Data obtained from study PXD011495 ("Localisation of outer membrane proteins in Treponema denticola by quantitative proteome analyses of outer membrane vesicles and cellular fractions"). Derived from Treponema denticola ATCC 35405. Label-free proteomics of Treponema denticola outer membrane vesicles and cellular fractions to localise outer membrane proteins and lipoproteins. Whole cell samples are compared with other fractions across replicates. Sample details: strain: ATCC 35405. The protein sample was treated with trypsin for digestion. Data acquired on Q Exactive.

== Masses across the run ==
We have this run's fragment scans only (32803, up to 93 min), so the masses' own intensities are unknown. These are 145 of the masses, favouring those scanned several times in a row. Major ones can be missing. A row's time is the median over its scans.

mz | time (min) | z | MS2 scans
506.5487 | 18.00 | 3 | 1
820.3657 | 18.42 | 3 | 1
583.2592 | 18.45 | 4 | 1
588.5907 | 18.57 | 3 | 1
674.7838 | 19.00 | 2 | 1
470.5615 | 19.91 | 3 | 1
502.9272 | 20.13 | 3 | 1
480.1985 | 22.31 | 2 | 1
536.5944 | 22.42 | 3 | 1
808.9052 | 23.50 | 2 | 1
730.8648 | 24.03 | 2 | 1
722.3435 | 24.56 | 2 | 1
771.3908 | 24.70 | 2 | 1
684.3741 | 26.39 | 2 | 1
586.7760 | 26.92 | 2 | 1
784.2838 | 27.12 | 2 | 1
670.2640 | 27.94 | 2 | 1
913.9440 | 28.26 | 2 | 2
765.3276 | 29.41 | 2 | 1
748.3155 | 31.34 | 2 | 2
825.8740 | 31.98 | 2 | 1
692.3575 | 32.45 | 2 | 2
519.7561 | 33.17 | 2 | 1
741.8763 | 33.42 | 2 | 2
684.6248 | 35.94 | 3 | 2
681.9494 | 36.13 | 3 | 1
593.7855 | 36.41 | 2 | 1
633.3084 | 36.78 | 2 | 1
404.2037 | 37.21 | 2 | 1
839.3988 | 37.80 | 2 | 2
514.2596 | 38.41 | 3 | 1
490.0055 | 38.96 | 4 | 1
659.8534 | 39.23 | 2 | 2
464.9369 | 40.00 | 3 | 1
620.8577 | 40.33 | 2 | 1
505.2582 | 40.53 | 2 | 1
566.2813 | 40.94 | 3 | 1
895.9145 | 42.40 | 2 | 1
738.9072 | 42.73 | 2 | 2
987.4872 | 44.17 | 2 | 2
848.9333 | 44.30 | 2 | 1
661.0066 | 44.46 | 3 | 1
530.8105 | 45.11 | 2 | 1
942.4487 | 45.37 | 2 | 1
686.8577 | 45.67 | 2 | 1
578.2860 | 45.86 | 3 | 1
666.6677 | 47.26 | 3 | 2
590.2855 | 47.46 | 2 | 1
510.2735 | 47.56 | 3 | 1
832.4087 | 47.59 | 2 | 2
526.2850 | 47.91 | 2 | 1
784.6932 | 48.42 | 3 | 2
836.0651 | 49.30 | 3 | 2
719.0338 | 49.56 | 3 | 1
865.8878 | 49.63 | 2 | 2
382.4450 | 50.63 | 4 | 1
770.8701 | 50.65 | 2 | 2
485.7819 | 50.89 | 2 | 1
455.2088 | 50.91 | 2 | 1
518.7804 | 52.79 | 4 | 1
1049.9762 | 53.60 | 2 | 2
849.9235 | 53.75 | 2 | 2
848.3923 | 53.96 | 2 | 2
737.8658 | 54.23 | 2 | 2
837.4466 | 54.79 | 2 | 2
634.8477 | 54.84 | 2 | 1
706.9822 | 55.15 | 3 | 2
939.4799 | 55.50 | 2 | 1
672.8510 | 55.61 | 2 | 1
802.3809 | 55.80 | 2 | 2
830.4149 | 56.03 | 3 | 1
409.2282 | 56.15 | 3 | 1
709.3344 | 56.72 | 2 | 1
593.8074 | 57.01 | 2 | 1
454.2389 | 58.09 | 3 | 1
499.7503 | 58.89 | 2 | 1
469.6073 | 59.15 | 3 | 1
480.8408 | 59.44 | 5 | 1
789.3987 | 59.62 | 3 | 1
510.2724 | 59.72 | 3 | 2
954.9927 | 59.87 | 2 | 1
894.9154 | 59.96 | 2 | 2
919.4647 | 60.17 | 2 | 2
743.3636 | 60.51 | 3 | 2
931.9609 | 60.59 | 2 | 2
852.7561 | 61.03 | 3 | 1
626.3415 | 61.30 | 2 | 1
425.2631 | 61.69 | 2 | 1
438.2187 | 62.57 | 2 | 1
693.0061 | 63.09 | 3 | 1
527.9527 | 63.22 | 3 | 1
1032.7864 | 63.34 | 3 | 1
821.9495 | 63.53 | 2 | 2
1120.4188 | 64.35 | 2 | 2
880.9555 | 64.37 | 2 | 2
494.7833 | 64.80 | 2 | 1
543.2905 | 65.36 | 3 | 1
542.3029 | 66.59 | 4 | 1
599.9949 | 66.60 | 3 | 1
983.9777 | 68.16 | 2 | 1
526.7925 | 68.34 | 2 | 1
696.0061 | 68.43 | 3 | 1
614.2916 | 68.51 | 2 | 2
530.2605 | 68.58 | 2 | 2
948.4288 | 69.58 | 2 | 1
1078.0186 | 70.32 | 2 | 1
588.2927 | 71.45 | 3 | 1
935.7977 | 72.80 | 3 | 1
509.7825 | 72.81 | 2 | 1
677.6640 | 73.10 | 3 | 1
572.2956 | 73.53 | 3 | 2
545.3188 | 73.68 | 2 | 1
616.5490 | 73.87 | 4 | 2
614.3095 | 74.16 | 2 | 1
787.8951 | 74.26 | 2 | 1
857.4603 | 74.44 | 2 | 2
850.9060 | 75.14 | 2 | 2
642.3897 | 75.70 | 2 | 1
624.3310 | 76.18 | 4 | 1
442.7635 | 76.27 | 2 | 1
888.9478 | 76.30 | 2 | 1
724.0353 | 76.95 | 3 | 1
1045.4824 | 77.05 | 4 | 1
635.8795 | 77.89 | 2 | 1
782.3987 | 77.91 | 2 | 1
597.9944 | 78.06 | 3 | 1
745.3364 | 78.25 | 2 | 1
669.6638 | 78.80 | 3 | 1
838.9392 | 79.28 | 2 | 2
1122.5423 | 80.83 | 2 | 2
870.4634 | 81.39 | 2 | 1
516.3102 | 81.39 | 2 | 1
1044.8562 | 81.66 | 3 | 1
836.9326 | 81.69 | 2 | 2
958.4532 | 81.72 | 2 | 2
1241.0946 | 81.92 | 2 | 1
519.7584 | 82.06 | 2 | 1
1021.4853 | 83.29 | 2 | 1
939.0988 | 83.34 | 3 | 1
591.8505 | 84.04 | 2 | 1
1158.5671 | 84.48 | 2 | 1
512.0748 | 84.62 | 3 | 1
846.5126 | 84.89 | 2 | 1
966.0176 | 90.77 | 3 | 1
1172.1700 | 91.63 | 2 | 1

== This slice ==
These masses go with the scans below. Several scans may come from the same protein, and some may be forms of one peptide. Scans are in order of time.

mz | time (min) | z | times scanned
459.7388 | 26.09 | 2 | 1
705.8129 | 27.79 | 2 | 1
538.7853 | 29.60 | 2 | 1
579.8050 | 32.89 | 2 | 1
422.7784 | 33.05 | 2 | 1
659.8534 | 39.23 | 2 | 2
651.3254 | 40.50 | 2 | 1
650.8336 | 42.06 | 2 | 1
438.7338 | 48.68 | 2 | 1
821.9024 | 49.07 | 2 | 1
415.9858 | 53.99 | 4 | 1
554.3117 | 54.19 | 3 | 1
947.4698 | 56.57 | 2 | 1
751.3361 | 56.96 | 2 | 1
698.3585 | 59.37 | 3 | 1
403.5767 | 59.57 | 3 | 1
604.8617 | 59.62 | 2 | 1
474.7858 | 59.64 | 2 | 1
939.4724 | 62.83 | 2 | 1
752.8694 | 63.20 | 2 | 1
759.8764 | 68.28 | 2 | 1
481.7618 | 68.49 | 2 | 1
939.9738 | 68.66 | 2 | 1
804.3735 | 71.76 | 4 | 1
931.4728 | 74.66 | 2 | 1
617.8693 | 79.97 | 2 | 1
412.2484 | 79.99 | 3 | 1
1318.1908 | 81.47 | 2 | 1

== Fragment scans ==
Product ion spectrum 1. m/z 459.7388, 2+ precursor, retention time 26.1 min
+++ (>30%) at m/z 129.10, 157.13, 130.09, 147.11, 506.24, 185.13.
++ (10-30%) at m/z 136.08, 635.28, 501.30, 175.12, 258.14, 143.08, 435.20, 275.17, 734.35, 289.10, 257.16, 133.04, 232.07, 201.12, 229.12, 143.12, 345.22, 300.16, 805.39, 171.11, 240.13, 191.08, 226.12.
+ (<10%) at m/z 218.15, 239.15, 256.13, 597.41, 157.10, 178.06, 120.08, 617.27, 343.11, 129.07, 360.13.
ID: LAVEAC[Carbamidomethyl]QK (secure)
Peaks accounted for: y1-H2O 129.10, a2 157.13, y1-NH3 130.09, y1 147.11, y4 506.24, b2 185.13, y5 635.28, y2-NH3 258.14, y3 435.20, y2 275.17, y6 734.35, int. C[Carbamidomethyl]Q 289.10, y2-H2O 257.16, Imm-C(cam) 133.04, int. AC[Carbamidomethyl] 232.07, int. VE-CO 201.12, int. VE 229.12, int. AV-CO 143.12, int. AVE 300.16, y7 805.39, int. AV 171.11, y5-H2O 617.27, int. AC[Carbamidomethyl]Q 360.13

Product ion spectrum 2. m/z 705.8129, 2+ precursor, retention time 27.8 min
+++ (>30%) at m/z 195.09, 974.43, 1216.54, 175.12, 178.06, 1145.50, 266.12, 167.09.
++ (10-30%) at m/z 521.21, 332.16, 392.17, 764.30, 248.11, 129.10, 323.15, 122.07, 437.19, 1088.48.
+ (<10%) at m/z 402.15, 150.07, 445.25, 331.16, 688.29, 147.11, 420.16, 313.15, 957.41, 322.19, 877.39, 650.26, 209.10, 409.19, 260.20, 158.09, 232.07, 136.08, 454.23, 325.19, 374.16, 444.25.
ID: GHAGNPLNEAC[Carbamidomethyl]DR (secure)
Peaks accounted for: b2 195.09, y8 974.43, y11 1216.54, y1 175.12, y10 1145.50, b3 266.12, a2 167.09, y4 521.21, y6 764.30, b3-H2O 248.11, b4 323.15, b5 437.19, y9 1088.48, b5-NH3 420.16, y8-NH3 957.41, y7 877.39, y5 650.26, int. HA 209.10, a5 409.19, y1-NH3 158.09, int. AC[Carbamidomethyl] 232.07, int. PLNE 454.23, int. NPL 325.19

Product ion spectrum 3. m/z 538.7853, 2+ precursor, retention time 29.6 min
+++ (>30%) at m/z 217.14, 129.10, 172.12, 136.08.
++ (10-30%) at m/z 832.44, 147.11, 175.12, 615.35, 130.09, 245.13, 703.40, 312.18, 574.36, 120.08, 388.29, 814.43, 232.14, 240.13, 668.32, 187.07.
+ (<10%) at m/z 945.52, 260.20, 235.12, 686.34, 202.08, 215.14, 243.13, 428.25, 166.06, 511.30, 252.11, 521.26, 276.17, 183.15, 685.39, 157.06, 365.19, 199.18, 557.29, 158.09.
ID: MLEEGEKLK (secure)
Peaks accounted for: a2 217.14, y1-H2O 129.10, y7 832.44, y1 147.11, y1-NH3 130.09, b2 245.13, y6 703.40, y5 574.36, y3 388.29, y7-H2O 814.43, int. EG 187.07, y8 945.52, y2 260.20, int. LE-CO 215.14, int. LE 243.13, int. GEKL 428.25, y6-H2O 685.39

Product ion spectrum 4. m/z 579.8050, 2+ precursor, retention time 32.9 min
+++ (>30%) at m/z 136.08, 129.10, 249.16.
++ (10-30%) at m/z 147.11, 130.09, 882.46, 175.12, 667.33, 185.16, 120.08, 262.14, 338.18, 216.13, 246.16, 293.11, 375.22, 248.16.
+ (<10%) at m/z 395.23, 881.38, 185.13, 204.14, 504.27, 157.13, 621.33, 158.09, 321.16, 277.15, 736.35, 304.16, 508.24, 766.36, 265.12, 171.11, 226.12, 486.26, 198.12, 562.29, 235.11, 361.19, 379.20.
ID: not identified

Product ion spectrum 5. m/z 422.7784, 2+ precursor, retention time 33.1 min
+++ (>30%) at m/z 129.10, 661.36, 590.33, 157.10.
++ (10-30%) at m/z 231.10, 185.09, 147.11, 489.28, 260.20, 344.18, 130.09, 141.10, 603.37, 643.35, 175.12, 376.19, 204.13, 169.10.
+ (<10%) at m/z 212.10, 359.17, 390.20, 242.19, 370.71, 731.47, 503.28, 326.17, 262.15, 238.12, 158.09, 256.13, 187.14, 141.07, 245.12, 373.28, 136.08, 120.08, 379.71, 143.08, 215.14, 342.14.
ID: LKTEILK (probable)
Peaks accounted for: y1-H2O 129.10, y1 147.11, y2 260.20, y1-NH3 130.09, y5 603.37, b2 242.19, y6 731.47, y3 373.28

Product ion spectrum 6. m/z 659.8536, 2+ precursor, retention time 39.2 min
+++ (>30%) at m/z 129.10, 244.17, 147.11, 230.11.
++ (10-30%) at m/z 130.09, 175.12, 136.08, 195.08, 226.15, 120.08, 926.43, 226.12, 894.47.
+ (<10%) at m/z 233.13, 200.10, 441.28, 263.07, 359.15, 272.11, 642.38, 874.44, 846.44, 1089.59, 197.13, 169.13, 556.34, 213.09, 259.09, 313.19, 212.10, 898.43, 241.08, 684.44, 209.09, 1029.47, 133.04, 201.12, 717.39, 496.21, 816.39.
ID: TQEEFKAQLPK (secure)
Peaks accounted for: y1-H2O 129.10, y2 244.17, y1 147.11, b2 230.11, y1-NH3 130.09, y2-H2O 226.15, Imm-F 120.08, int. KAQL 441.28, b3 359.15, y9 1089.59, y5 556.34, b2-NH3 213.09, int. AQL 313.19, b2-H2O 212.10, y6 684.44, b7-H2O 816.39

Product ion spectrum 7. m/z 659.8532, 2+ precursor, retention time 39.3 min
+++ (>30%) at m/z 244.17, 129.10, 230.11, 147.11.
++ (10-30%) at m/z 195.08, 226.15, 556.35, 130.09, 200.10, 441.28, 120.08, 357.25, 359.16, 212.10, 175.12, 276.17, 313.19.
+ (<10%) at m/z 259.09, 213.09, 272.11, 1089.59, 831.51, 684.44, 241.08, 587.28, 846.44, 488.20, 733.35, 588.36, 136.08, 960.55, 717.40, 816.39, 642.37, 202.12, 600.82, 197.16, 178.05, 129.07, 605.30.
The same precursor as scan 6 and at about the same time. The peaks in common include scan 6's b2, b3, y1, y2, y5, y6 and y9.
ID: TQEEFKAQLPK (secure)
Peaks accounted for: y2 244.17, y1-H2O 129.10, b2 230.11, y1 147.11, y2-H2O 226.15, y5 556.35, y1-NH3 130.09, int. AQ 200.10, int. KAQL 441.28, Imm-F 120.08, y3 357.25, b3 359.16, b2-H2O 212.10, int. FK 276.17, int. AQL 313.19, int. EE 259.09, b2-NH3 213.09, y9 1089.59, y7 831.51, y6 684.44, int. EE-H2O 241.08, b4 488.20, y8 960.55, b7-H2O 816.39, a2 202.12, y10-NH3^2 600.82

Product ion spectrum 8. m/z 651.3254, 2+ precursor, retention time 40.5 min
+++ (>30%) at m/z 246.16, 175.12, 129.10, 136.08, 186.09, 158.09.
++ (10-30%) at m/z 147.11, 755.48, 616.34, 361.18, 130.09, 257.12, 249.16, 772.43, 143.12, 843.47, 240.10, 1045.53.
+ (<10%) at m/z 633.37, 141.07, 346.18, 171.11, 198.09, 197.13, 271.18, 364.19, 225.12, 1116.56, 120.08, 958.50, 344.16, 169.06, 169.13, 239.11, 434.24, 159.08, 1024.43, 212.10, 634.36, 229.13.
ID: NAASDAGVAALN[Deamidated]AR (secure)
Peaks accounted for: y2 246.16, y1 175.12, b2 186.09, a2 158.09, y6 616.34, y3 361.18, b3 257.12, y8 772.43, int. VA-CO 143.12, y9 843.47, b3-NH3 240.10, y11 1045.53, int. AS-H2O 141.07, int. VA 171.11, y12 1116.56, y10 958.50, b4 344.16, b2-NH3 169.06, b3-H2O 239.11, int. AS 159.08, a3 229.13

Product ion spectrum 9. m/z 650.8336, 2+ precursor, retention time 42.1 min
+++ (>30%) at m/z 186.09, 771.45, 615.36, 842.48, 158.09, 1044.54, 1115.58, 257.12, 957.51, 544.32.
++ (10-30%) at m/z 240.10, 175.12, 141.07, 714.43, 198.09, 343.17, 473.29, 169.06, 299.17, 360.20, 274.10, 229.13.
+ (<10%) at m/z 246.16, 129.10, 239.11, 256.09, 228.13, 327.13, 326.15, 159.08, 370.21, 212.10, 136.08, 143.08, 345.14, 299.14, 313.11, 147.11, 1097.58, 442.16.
Against scan 8, the neutral mass is about 0.98 Da lighter. The peaks in common include that scan's b2, b3, y1 and y2. Moved by the same mass: scan 8's y3 to 360.20, y6 to 615.36, y8 to 771.45, y9 to 842.48, y10 to 957.51.
ID: NAASDAGVAALNAR (secure)
Peaks accounted for: b2 186.09, y8 771.45, y6 615.36, y9 842.48, a2 158.09, y11 1044.54, y12 1115.58, b3 257.12, y10 957.51, y5 544.32, b3-NH3 240.10, y1 175.12, int. AS-H2O 141.07, y7 714.43, y3-NH3 343.17, y4 473.29, b2-NH3 169.06, int. ALN 299.17, y3 360.20, int. ASD 274.10, a3 229.13, y2 246.16, b3-H2O 239.11, int. ASD-H2O 256.09, int. LN 228.13, b4-NH3 327.13, b4-H2O 326.15, int. AS 159.08, int. AALN 370.21, int. AA 143.08, int. AASD 345.14, y12-H2O 1097.58, b5-NH3 442.16

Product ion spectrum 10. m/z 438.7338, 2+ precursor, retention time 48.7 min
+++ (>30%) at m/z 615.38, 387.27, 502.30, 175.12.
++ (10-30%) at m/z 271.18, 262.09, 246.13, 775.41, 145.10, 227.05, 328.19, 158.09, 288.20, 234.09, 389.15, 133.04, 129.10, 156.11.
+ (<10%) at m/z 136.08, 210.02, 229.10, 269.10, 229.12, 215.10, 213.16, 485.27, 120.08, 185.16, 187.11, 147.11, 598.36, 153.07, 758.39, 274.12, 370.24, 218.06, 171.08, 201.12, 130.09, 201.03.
ID: TC[Carbamidomethyl]LDVLR (secure)
Peaks accounted for: y5 615.38, y3 387.27, y4 502.30, y1 175.12, y2-NH3 271.18, b2 262.09, int. C[Carbamidomethyl]L-CO 246.13, y6 775.41, int. LDV 328.19, y1-NH3 158.09, y2 288.20, a2 234.09, int. C[Carbamidomethyl]LD 389.15, Imm-C(cam) 133.04, int. LD 229.12, int. DV 215.10, int. VL 213.16, y4-NH3 485.27, int. VL-CO 185.16, int. DV-CO 187.11, y5-NH3 598.36, y6-NH3 758.39, int. C[Carbamidomethyl]L 274.12, y3-NH3 370.24, int. LD-CO 201.12

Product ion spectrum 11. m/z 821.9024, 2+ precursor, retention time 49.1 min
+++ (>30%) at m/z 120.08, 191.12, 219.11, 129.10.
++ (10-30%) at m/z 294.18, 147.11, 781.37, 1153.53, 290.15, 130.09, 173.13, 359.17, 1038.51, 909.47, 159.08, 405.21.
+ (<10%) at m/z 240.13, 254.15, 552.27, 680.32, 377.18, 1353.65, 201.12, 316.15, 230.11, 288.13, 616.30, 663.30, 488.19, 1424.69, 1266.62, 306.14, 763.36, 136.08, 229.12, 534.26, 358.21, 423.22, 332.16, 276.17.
ID: AFASLDEKTQEEFK (secure)
Peaks accounted for: Imm-F 120.08, a2 191.12, b2 219.11, y1-H2O 129.10, y2 294.18, y1 147.11, y6 781.37, y9 1153.53, b3 290.15, y1-NH3 130.09, int. SL-CO 173.13, b4-H2O 359.17, y8 1038.51, y7 909.47, int. AS 159.08, y3-H2O 405.21, y4 552.27, y5 680.32, b4 377.18, y11 1353.65, int. SL 201.12, int. SLD 316.15, int. TQ 230.11, int. FAS-H2O 288.13, y5-NH3 663.30, y12 1424.69, y10 1266.62, int. FAS 306.14, y6-H2O 763.36, int. LD 229.12, y4-H2O 534.26, int. KTQ 358.21, y3 423.22, y2-H2O 276.17

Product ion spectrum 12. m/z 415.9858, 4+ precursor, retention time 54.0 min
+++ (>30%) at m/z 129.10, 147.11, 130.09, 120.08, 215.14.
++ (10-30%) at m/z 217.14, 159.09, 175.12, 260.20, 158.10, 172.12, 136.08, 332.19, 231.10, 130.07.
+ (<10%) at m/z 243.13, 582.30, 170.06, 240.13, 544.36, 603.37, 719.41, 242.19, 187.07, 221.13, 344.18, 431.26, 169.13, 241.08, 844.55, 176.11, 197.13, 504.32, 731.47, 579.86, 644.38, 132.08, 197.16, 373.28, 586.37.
Compared with scan 5, the neutral mass is about 816.37 Da heavier. Shared peaks include scan 5's y1, y2, y3, y5 and y6.
ID: MLEEGEKLKTEILK (secure)
Peaks accounted for: y1-H2O 129.10, y1 147.11, y1-NH3 130.09, a2 217.14, y2 260.20, y5 603.37, y2-H2O 242.19, int. TEI 344.18, y7 844.55, y6 731.47, y10^2 579.86, y11^2 644.38, y3 373.28

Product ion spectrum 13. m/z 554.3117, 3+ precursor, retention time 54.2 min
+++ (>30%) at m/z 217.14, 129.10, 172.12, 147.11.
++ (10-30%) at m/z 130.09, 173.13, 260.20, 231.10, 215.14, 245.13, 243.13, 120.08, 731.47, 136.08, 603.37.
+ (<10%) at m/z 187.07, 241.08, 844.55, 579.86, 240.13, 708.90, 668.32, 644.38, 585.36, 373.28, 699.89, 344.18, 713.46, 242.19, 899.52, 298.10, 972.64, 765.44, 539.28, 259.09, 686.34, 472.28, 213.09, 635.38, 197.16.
Same neutral mass as scan 12, at another charge and at about the same time. The peaks in common include that scan's y1, y2, y3, y5, y6, y7, y10^2 and y11^2.
ID: MLEEGEKLKTEILK (secure)
Peaks accounted for: a2 217.14, y1-H2O 129.10, y1 147.11, y1-NH3 130.09, y2 260.20, int. TE 231.10, int. LE-CO 215.14, b2 245.13, int. LE 243.13, y6 731.47, y5 603.37, int. EG 187.07, int. EE-H2O 241.08, y7 844.55, y10^2 579.86, y12^2 708.90, y11^2 644.38, y5-H2O 585.36, y3 373.28, y12-H2O^2 699.89, int. TEI 344.18, y6-H2O 713.46, y2-H2O 242.19, y8 972.64, y13^2 765.44, int. EE 259.09, int. LKTE 472.28, int. TE-H2O 213.09, y11-H2O^2 635.38

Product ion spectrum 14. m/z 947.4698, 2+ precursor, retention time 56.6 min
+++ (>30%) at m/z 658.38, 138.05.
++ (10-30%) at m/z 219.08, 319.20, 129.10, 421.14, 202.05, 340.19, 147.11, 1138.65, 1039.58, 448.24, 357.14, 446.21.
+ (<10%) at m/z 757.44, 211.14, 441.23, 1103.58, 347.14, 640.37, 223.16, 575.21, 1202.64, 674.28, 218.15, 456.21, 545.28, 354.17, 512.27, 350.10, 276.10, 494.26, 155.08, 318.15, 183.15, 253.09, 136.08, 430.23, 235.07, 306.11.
ID: AM[Oxidation]SDATVVAM[Oxidation]QVPLETAK (secure)
Peaks accounted for: y6 658.38, b2 219.08, y3 319.20, y1-H2O 129.10, b4 421.14, int. PLE 340.19, y1 147.11, y11-CH4SO 1138.65, y10-CH4SO 1039.58, y4 448.24, b4-CH4SO 357.14, int. VAM[Oxidation]Q 446.21, y7 757.44, int. PL 211.14, int. PLET 441.23, y10 1103.58, int. AM[Oxidation]Q 347.14, y6-H2O 640.37, b6-H2O 575.21, y11 1202.64, b7-H2O 674.28, y2 218.15, int. PLETA 512.27, int. M[Oxidation]SD 350.10, int. M[Oxidation]Q 276.10, b2-CH4SO 155.08, int. VAM[Oxidation] 318.15, int. PL-CO 183.15, y4-H2O 430.23, int. M[Oxidation]S 235.07, b3 306.11

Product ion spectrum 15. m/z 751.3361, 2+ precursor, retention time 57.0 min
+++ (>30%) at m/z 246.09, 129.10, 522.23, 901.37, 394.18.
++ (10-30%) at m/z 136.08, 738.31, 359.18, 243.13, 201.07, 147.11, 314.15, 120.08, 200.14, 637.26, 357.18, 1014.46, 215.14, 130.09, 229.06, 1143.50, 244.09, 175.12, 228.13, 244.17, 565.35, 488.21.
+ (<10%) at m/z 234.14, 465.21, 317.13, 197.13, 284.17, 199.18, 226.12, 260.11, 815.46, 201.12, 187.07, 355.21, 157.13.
ID: MNIEIYTDGAC[Carbamidomethyl]SK (secure)
Peaks accounted for: b2 246.09, y1-H2O 129.10, y5 522.23, y8 901.37, y3 394.18, Imm-Y 136.08, y7 738.31, b3 359.18, int. IE 243.13, y1 147.11, int. NI-CO 200.14, y6 637.26, int. NIE 357.18, y9 1014.46, int. IE-CO 215.14, y1-NH3 130.09, b2-NH3 229.06, y10 1143.50, int. DGA 244.09, int. NI 228.13, b4 488.21, y2 234.14, y4 465.21

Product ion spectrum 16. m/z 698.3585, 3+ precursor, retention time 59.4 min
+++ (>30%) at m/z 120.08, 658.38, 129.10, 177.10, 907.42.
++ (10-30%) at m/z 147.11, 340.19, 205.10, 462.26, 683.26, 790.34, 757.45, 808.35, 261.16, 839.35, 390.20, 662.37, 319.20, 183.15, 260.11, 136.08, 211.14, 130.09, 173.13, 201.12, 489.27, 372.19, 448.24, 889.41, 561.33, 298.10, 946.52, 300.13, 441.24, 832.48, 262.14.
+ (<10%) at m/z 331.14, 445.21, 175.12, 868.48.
Against scan 14, the neutral mass is about 199.13 Da heavier. Shared peaks include that scan's y1, y3, y4, y6 and y7.
ID: SKAM[Oxidation]SDATVVAMQVPLETAK (probable)
Peaks accounted for: y6 658.38, y1-H2O 129.10, b9 907.42, y1 147.11, int. PLE 340.19, b8-H2O 790.34, y7 757.45, b8 808.35, y3 319.20, y1-NH3 130.09, y2-NH3 201.12, y4 448.24, b9-H2O 889.41, y5 561.33, int. PLET 441.24, int. AMQ 331.14, b9-H2O^2 445.21, y8-NH3 868.48
Probable co-eluting peptide: HC[Carbamidomethyl]EAQGVGFAVNNAFVEGGK [z=3] - y3 261.16, b2 298.10, y4 390.20, y5 489.27, b6 683.26, b8 839.35

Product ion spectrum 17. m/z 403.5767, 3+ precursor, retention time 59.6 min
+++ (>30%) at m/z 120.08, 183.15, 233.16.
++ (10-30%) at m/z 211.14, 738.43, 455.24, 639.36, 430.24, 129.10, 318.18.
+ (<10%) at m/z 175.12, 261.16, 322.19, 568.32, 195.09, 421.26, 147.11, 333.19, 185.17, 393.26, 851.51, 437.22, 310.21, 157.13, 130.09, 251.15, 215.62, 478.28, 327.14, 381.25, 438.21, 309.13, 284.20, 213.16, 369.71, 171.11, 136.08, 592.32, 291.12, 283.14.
ID: FLPIVALHGNK (secure)
Peaks accounted for: Imm-F 120.08, int. LP-CO 183.15, a2 233.16, int. LP 211.14, y7 738.43, y4 455.24, y6 639.36, y1-H2O 129.10, y3 318.18, b2 261.16, int. ALH 322.19, y5 568.32, int. HG 195.09, int. VALH 421.26, y1 147.11, int. IV-CO 185.17, y8 851.51, y4-H2O 437.22, int. PIV 310.21, y1-NH3 130.09, int. LH 251.15, int. PIVA 381.25, y4-NH3 438.21, int. HGN 309.13, int. IVA 284.20, int. IV 213.16, y7^2 369.71, int. VA 171.11

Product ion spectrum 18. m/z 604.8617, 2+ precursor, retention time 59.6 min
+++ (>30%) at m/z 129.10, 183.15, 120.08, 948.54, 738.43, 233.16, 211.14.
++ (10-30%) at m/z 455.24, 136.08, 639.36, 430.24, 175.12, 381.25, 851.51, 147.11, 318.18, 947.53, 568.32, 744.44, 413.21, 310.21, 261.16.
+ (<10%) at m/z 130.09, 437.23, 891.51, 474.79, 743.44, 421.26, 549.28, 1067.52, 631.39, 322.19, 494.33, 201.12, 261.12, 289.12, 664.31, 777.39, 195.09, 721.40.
The same neutral mass as scan 17, at another charge and at about the same time. Shared peaks include scan 17's b2, y1, y3, y4, y5, y6, y7 and y8.
ID: FLPIVALHGNK (secure)
Peaks accounted for: y1-H2O 129.10, Imm-F 120.08, y7 738.43, a2 233.16, y4 455.24, y6 639.36, int. PIVA 381.25, y8 851.51, y1 147.11, y3 318.18, y5 568.32, int. PIV 310.21, b2 261.16, y1-NH3 130.09, y4-H2O 437.23, b9^2 474.79, int. VALH 421.26, int. PIVALH 631.39, int. ALH 322.19, int. PIVAL 494.33, y7-NH3 721.40

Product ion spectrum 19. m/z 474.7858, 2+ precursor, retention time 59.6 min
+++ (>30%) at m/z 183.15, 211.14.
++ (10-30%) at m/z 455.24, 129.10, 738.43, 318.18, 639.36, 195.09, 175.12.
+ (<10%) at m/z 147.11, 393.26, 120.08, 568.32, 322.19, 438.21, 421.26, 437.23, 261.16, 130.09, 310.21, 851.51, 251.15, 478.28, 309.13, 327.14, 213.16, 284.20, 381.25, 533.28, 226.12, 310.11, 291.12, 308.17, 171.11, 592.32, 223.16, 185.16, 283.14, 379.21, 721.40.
Relative to scan 17, this peptide measures about 260.15 Da lighter. Recurring here: scan 17's y1, y3, y4, y5, y6, y7 and y8.
ID: PIVALHGNK (secure)
Peaks accounted for: a2 183.15, b2 211.14, y4 455.24, y1-H2O 129.10, y7 738.43, y3 318.18, y6 639.36, int. HG 195.09, y1 147.11, y5 568.32, int. ALH 322.19, y4-NH3 438.21, int. VALH 421.26, y4-H2O 437.23, y2 261.16, y1-NH3 130.09, b3 310.21, y8 851.51, int. LH 251.15, int. HGN 309.13, int. IV 213.16, int. IVA 284.20, b4 381.25, int. LHG 308.17, int. VA 171.11, int. LH-CO 223.16, int. IV-CO 185.16, int. ALHG 379.21, y7-NH3 721.40

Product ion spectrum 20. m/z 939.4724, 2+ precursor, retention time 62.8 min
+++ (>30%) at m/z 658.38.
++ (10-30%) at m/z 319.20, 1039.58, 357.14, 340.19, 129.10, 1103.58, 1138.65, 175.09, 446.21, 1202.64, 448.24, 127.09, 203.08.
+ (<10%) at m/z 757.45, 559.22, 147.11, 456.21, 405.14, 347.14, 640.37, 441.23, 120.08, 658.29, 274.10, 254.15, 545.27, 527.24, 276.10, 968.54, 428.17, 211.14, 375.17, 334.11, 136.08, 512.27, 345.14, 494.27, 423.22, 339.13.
Compared with scan 14, this peptide measures about 15.99 Da lighter. Shared peaks include scan 14's y1, y3, y4, y6, y7, y10 and y11. Moved by the same mass: scan 14's b2 to 203.08, b4 to 405.14.
ID: AMSDATVVAM[Oxidation]QVPLETAK (secure)
Peaks accounted for: y6 658.38, y3 319.20, y10-CH4SO 1039.58, int. PLE 340.19, y1-H2O 129.10, y10 1103.58, y11-CH4SO 1138.65, a2 175.09, int. VAM[Oxidation]Q 446.21, y11 1202.64, y4 448.24, b2 203.08, y7 757.45, b6-H2O 559.22, y1 147.11, b4 405.14, int. AM[Oxidation]Q 347.14, y6-H2O 640.37, int. PLET 441.23, b7-H2O 658.29, int. SDA 274.10, int. M[Oxidation]Q 276.10, y9-CH4SO 968.54, int. PL 211.14, int. M[Oxidation]QV 375.17, int. MSD 334.11, int. PLETA 512.27

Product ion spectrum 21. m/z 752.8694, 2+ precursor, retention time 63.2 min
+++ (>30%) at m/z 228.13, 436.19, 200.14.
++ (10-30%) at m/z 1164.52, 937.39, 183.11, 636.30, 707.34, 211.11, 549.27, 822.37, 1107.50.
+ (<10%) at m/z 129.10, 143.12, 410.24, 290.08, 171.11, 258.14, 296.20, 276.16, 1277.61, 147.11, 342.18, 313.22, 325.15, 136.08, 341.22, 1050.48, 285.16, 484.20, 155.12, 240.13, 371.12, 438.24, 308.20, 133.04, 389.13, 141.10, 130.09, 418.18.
ID: INLGGIDDASLC[Carbamidomethyl]EK (secure)
Peaks accounted for: b2 228.13, y3 436.19, a2 200.14, y11 1164.52, y8 937.39, y5 636.30, y6 707.34, b2-NH3 211.11, y4 549.27, y7 822.37, y10 1107.50, y1-H2O 129.10, int. LG-CO 143.12, int. C[Carbamidomethyl]E 290.08, int. LG 171.11, y2-H2O 258.14, y2 276.16, y12 1277.61, y1 147.11, int. NLGG 342.18, a3 313.22, b3 341.22, y9 1050.48, int. NLG 285.16, b5-NH3 438.24, Imm-C(cam) 133.04, int. DDAS 389.13, y1-NH3 130.09, y3-H2O 418.18

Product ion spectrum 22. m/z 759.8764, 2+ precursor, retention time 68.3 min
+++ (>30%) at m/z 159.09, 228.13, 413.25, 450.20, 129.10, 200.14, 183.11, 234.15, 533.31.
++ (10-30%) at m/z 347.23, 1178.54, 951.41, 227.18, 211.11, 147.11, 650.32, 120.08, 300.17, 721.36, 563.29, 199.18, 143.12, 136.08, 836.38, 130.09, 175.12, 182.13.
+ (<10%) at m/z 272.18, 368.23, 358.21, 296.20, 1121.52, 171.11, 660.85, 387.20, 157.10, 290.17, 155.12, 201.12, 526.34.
Relative to scan 21, this peptide measures about 14.01 Da heavier. Recurring here: scan 21's b2 and y1. Shifted by that mass: scan 21's y2 to 290.17, y3 to 450.20, y4 to 563.29, y5 to 650.32, y6 to 721.36.
ID: INLGGIDDASLC[Carbamidomethyl]E[Methyl]K (probable)
Peaks accounted for: b2 228.13, y3 450.20, y1-H2O 129.10, a2 200.14, y11 1178.54, y8 951.41, b2-NH3 211.11, y1 147.11, y5 650.32, y6 721.36, y4 563.29, y7 836.38, y1-NH3 130.09, y10 1121.52, y2 290.17

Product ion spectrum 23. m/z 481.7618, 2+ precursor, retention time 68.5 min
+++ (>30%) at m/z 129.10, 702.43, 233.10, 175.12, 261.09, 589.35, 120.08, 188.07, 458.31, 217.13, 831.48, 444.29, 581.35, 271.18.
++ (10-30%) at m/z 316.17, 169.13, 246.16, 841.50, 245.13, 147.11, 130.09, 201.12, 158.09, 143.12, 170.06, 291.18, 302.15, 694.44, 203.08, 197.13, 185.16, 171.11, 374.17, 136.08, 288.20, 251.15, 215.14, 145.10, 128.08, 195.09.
ID: MELMAVIR (secure)
Peaks accounted for: y6 702.43, a2 233.10, y1 175.12, b2 261.09, y5 589.35, y4 458.31, int. LM-CO 217.13, y7 831.48, y2-NH3 271.18, int. LMA 316.17, int. LM 245.13, y1-NH3 158.09, int. AV-CO 143.12, int. MAV 302.15, int. MA 203.08, int. AV 171.11, b3 374.17, y2 288.20

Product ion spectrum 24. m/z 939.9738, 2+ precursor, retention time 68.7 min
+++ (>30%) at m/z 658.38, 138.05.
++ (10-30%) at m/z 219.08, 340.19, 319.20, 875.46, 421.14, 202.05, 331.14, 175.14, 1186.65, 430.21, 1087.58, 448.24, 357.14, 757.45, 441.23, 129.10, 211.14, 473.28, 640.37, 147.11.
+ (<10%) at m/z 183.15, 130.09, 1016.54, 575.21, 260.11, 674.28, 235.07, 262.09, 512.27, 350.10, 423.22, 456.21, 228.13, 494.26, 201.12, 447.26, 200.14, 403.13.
ID: AM[Oxidation]SDATVVAMQVPLETAK at M+1 (secure)
Peaks accounted for: y6 658.38, b2 219.08, int. PLE 340.19, y3 319.20, b4 421.14, int. AMQ 331.14, y11 1186.65, int. VAMQ 430.21, y10 1087.58, y4 448.24, b4-CH4SO 357.14, y7 757.45, int. PLET 441.23, y1-H2O 129.10, int. PL 211.14, y6-H2O 640.37, y1 147.11, int. PL-CO 183.15, y1-NH3 130.09, y9 1016.54, b6-H2O 575.21, int. MQ 260.11, b7-H2O 674.28, int. M[Oxidation]S 235.07, int. PLETA 512.27, int. M[Oxidation]SD 350.10, int. QV 228.13, y2-NH3 201.12, y2-H2O 200.14, b4-H2O 403.13

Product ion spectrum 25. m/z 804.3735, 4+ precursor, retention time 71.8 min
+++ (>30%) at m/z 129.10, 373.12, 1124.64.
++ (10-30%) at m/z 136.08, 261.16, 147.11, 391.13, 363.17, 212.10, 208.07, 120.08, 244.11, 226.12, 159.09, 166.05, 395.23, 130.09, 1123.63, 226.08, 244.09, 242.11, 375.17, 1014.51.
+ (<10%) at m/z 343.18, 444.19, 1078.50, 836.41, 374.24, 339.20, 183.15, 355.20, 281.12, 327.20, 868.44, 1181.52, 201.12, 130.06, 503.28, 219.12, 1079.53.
ID: no peptide assigned

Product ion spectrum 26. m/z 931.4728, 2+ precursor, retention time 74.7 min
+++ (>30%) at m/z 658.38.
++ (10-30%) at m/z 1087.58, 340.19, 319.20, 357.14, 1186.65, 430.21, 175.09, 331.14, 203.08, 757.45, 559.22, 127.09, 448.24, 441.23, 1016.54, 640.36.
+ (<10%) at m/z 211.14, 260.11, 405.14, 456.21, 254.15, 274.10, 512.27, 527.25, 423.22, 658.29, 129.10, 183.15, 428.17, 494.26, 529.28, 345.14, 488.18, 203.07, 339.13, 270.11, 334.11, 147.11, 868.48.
Against scan 20, the neutral mass is about 16.00 Da lighter. The peaks in common include scan 20's b2, b4, y1, y3, y4 and y6. Moved by the same mass: scan 20's y10 to 1087.58, y11 to 1186.65.
ID: AMSDATVVAMQVPLETAK (secure)
Peaks accounted for: y6 658.38, y10 1087.58, int. PLE 340.19, y3 319.20, y11 1186.65, int. VAMQ 430.21, a2 175.09, int. AMQ 331.14, b2 203.08, b6-H2O 559.22, y4 448.24, int. PLET 441.23, y9 1016.54, y6-H2O 640.36, int. PL 211.14, int. MQ 260.11, b4 405.14, int. SDA 274.10, int. PLETA 512.27, b7-H2O 658.29, y1-H2O 129.10, int. PL-CO 183.15, int. SD 203.07, int. MSD 334.11, y1 147.11, y8-NH3 868.48

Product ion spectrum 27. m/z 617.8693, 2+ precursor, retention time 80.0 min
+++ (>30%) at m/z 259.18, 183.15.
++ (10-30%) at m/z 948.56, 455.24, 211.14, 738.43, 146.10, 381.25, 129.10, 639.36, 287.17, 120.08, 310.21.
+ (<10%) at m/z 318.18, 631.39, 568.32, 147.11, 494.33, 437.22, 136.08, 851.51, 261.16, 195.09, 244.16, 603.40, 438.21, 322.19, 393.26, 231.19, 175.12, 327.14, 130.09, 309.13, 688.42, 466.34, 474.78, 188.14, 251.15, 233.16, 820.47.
Relative to scan 18, this peptide measures about 26.02 Da heavier. The peaks in common include scan 18's y1, y3, y4, y5, y6, y7 and y8. Moved by the same mass: that scan's b2 to 287.17.
ID: [Delta:H(2)C(2)]-FLPIVALHGNK (probable)
Peaks accounted for: a2 259.18, int. LP-CO 183.15, y9 948.56, y4 455.24, int. LP 211.14, y7 738.43, a1 146.10, int. PIVA 381.25, y1-H2O 129.10, y6 639.36, b2 287.17, Imm-F 120.08, int. PIV 310.21, y3 318.18, int. PIVALH 631.39, y5 568.32, y1 147.11, int. PIVAL 494.33, y4-H2O 437.22, y8 851.51, y2 261.16, int. HG 195.09, y4-NH3 438.21, int. ALH 322.19, y1-NH3 130.09, int. HGN 309.13, y9^2 474.78, int. LH 251.15

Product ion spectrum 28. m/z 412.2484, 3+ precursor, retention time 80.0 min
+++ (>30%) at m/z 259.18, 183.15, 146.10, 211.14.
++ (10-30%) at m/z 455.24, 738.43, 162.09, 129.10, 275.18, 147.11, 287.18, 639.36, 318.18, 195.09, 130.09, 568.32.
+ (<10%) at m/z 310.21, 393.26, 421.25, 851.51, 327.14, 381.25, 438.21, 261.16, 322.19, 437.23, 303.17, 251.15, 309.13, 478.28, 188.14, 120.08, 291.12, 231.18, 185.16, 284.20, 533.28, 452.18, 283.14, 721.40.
Same neutral mass as scan 27, in a different charge state and at about the same time. Recurring here: that scan's y1, y2, y3, y4, y5, y6, y7 and y8.
ID: [Delta:H(2)C(2)]-FLPIVALHGNK (probable)
Peaks accounted for: a2 259.18, int. LP-CO 183.15, a1 146.10, int. LP 211.14, y4 455.24, y7 738.43, y1-H2O 129.10, y1 147.11, b2 287.18, y6 639.36, y3 318.18, int. HG 195.09, y1-NH3 130.09, y5 568.32, int. PIV 310.21, int. VALH 421.25, y8 851.51, int. PIVA 381.25, y4-NH3 438.21, y2 261.16, int. ALH 322.19, y4-H2O 437.23, int. LH 251.15, int. HGN 309.13, Imm-F 120.08, int. IVA 284.20, y7-NH3 721.40

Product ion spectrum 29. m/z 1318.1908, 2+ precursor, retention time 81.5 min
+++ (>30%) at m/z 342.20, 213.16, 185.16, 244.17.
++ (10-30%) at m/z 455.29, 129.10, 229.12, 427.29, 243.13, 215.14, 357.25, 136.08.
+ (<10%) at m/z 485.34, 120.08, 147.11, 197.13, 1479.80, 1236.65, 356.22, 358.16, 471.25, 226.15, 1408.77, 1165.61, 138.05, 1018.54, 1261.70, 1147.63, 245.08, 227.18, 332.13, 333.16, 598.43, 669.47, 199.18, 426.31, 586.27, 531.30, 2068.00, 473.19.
ID: LVEIIDEDTQAFNAFMEALKLPK (secure)
Peaks accounted for: b3 342.20, b2 213.16, a2 185.16, y2 244.17, b4 455.29, y1-H2O 129.10, int. VE 229.12, a4 427.29, int. EI 243.13, int. EI-CO 215.14, y3 357.25, y4 485.34, Imm-F 120.08, y1 147.11, y13 1479.80, int. EII 356.22, int. IDE 358.16, int. EIID 471.25, y2-H2O 226.15, y12 1408.77, y11 1261.70, int. DE 245.08, int. II 227.18, int. MEA 332.13, int. AFN 333.16, y5 598.43, y6 669.47, int. II-CO 199.18, int. ALKL 426.31, y18 2068.00, int. IDED 473.19

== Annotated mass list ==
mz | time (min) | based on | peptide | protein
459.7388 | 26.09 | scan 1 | LAVEAC[Carbamidomethyl]QK | rnhA
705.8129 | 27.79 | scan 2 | GHAGNPLNEAC[Carbamidomethyl]DR | rnhA
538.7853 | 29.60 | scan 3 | MLEEGEKLK | Formiminotransferase-cyclodeaminase family protein (Q73RN9)
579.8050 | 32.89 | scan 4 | no label | -
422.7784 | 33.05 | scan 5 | LKTEILK | Formiminotransferase-cyclodeaminase family protein (Q73RN9)
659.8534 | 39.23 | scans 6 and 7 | TQEEFKAQLPK | Formiminotransferase-cyclodeaminase family protein (Q73RN9)
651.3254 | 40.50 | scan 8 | NAASDAGVAALN[Deamidated]AR | Formiminotransferase-cyclodeaminase family protein (Q73RN9)
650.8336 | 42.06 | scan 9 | NAASDAGVAALNAR | Formiminotransferase-cyclodeaminase family protein (Q73RN9)
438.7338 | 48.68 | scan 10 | TC[Carbamidomethyl]LDVLR | Formiminotransferase-cyclodeaminase family protein (Q73RN9)
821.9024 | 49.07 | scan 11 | AFASLDEKTQEEFK | Formiminotransferase-cyclodeaminase family protein (Q73RN9)
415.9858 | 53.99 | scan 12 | MLEEGEKLKTEILK | Formiminotransferase-cyclodeaminase family protein (Q73RN9)
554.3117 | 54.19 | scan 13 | MLEEGEKLKTEILK | Formiminotransferase-cyclodeaminase family protein (Q73RN9)
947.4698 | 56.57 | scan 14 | AM[Oxidation]SDATVVAM[Oxidation]QVPLETAK | Formiminotransferase-cyclodeaminase family protein (Q73RN9)
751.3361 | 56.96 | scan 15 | MNIEIYTDGAC[Carbamidomethyl]SK | rnhA
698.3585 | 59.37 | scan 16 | SKAM[Oxidation]SDATVVAMQVPLETAK | Formiminotransferase-cyclodeaminase family protein (Q73RN9)
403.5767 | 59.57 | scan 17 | FLPIVALHGNK | Formiminotransferase-cyclodeaminase family protein (Q73RN9)
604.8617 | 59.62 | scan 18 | FLPIVALHGNK | Formiminotransferase-cyclodeaminase family protein (Q73RN9)
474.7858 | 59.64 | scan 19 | PIVALHGNK | Formiminotransferase-cyclodeaminase family protein (Q73RN9)
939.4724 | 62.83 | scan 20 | AMSDATVVAM[Oxidation]QVPLETAK | Formiminotransferase-cyclodeaminase family protein (Q73RN9)
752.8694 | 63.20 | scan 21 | INLGGIDDASLC[Carbamidomethyl]EK | Formiminotransferase-cyclodeaminase family protein (Q73RN9)
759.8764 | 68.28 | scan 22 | INLGGIDDASLC[Carbamidomethyl]E[Methyl]K | Formiminotransferase-cyclodeaminase family protein (Q73RN9)
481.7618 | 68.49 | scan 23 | MELMAVIR | rnhA
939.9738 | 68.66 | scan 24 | AM[Oxidation]SDATVVAMQVPLETAK at M+1 | Formiminotransferase-cyclodeaminase family protein (Q73RN9)
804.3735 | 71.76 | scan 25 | no label | -
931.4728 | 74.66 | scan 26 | AMSDATVVAMQVPLETAK | Formiminotransferase-cyclodeaminase family protein (Q73RN9)
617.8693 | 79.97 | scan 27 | [Delta:H(2)C(2)]-FLPIVALHGNK | Formiminotransferase-cyclodeaminase family protein (Q73RN9)
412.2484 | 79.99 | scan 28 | [Delta:H(2)C(2)]-FLPIVALHGNK | Formiminotransferase-cyclodeaminase family protein (Q73RN9)
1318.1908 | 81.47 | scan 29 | LVEIIDEDTQAFNAFMEALKLPK | Formiminotransferase-cyclodeaminase family protein (Q73RN9)

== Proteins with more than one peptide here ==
- Scans 1, 2, 15 and 23: 4 peptides of Ribonuclease H (rnhA, Q73K21). These scans cover residues 1-13, 48-55 and 138-158 of its 160 residues.
- Scans 3, 5, 6, 7, 8, 9, 10, 11, 12, 13, 14, 16, 17, 18, 19, 20, 21, 22, 24, 26, 27, 28 and 29: 13 peptides of Formiminotransferase-cyclodeaminase family protein (TDE_0046, Q73RN9). These scans cover residues 51-69, 77-99, 109-160, 172-185 and 193-206 of its 213 residues.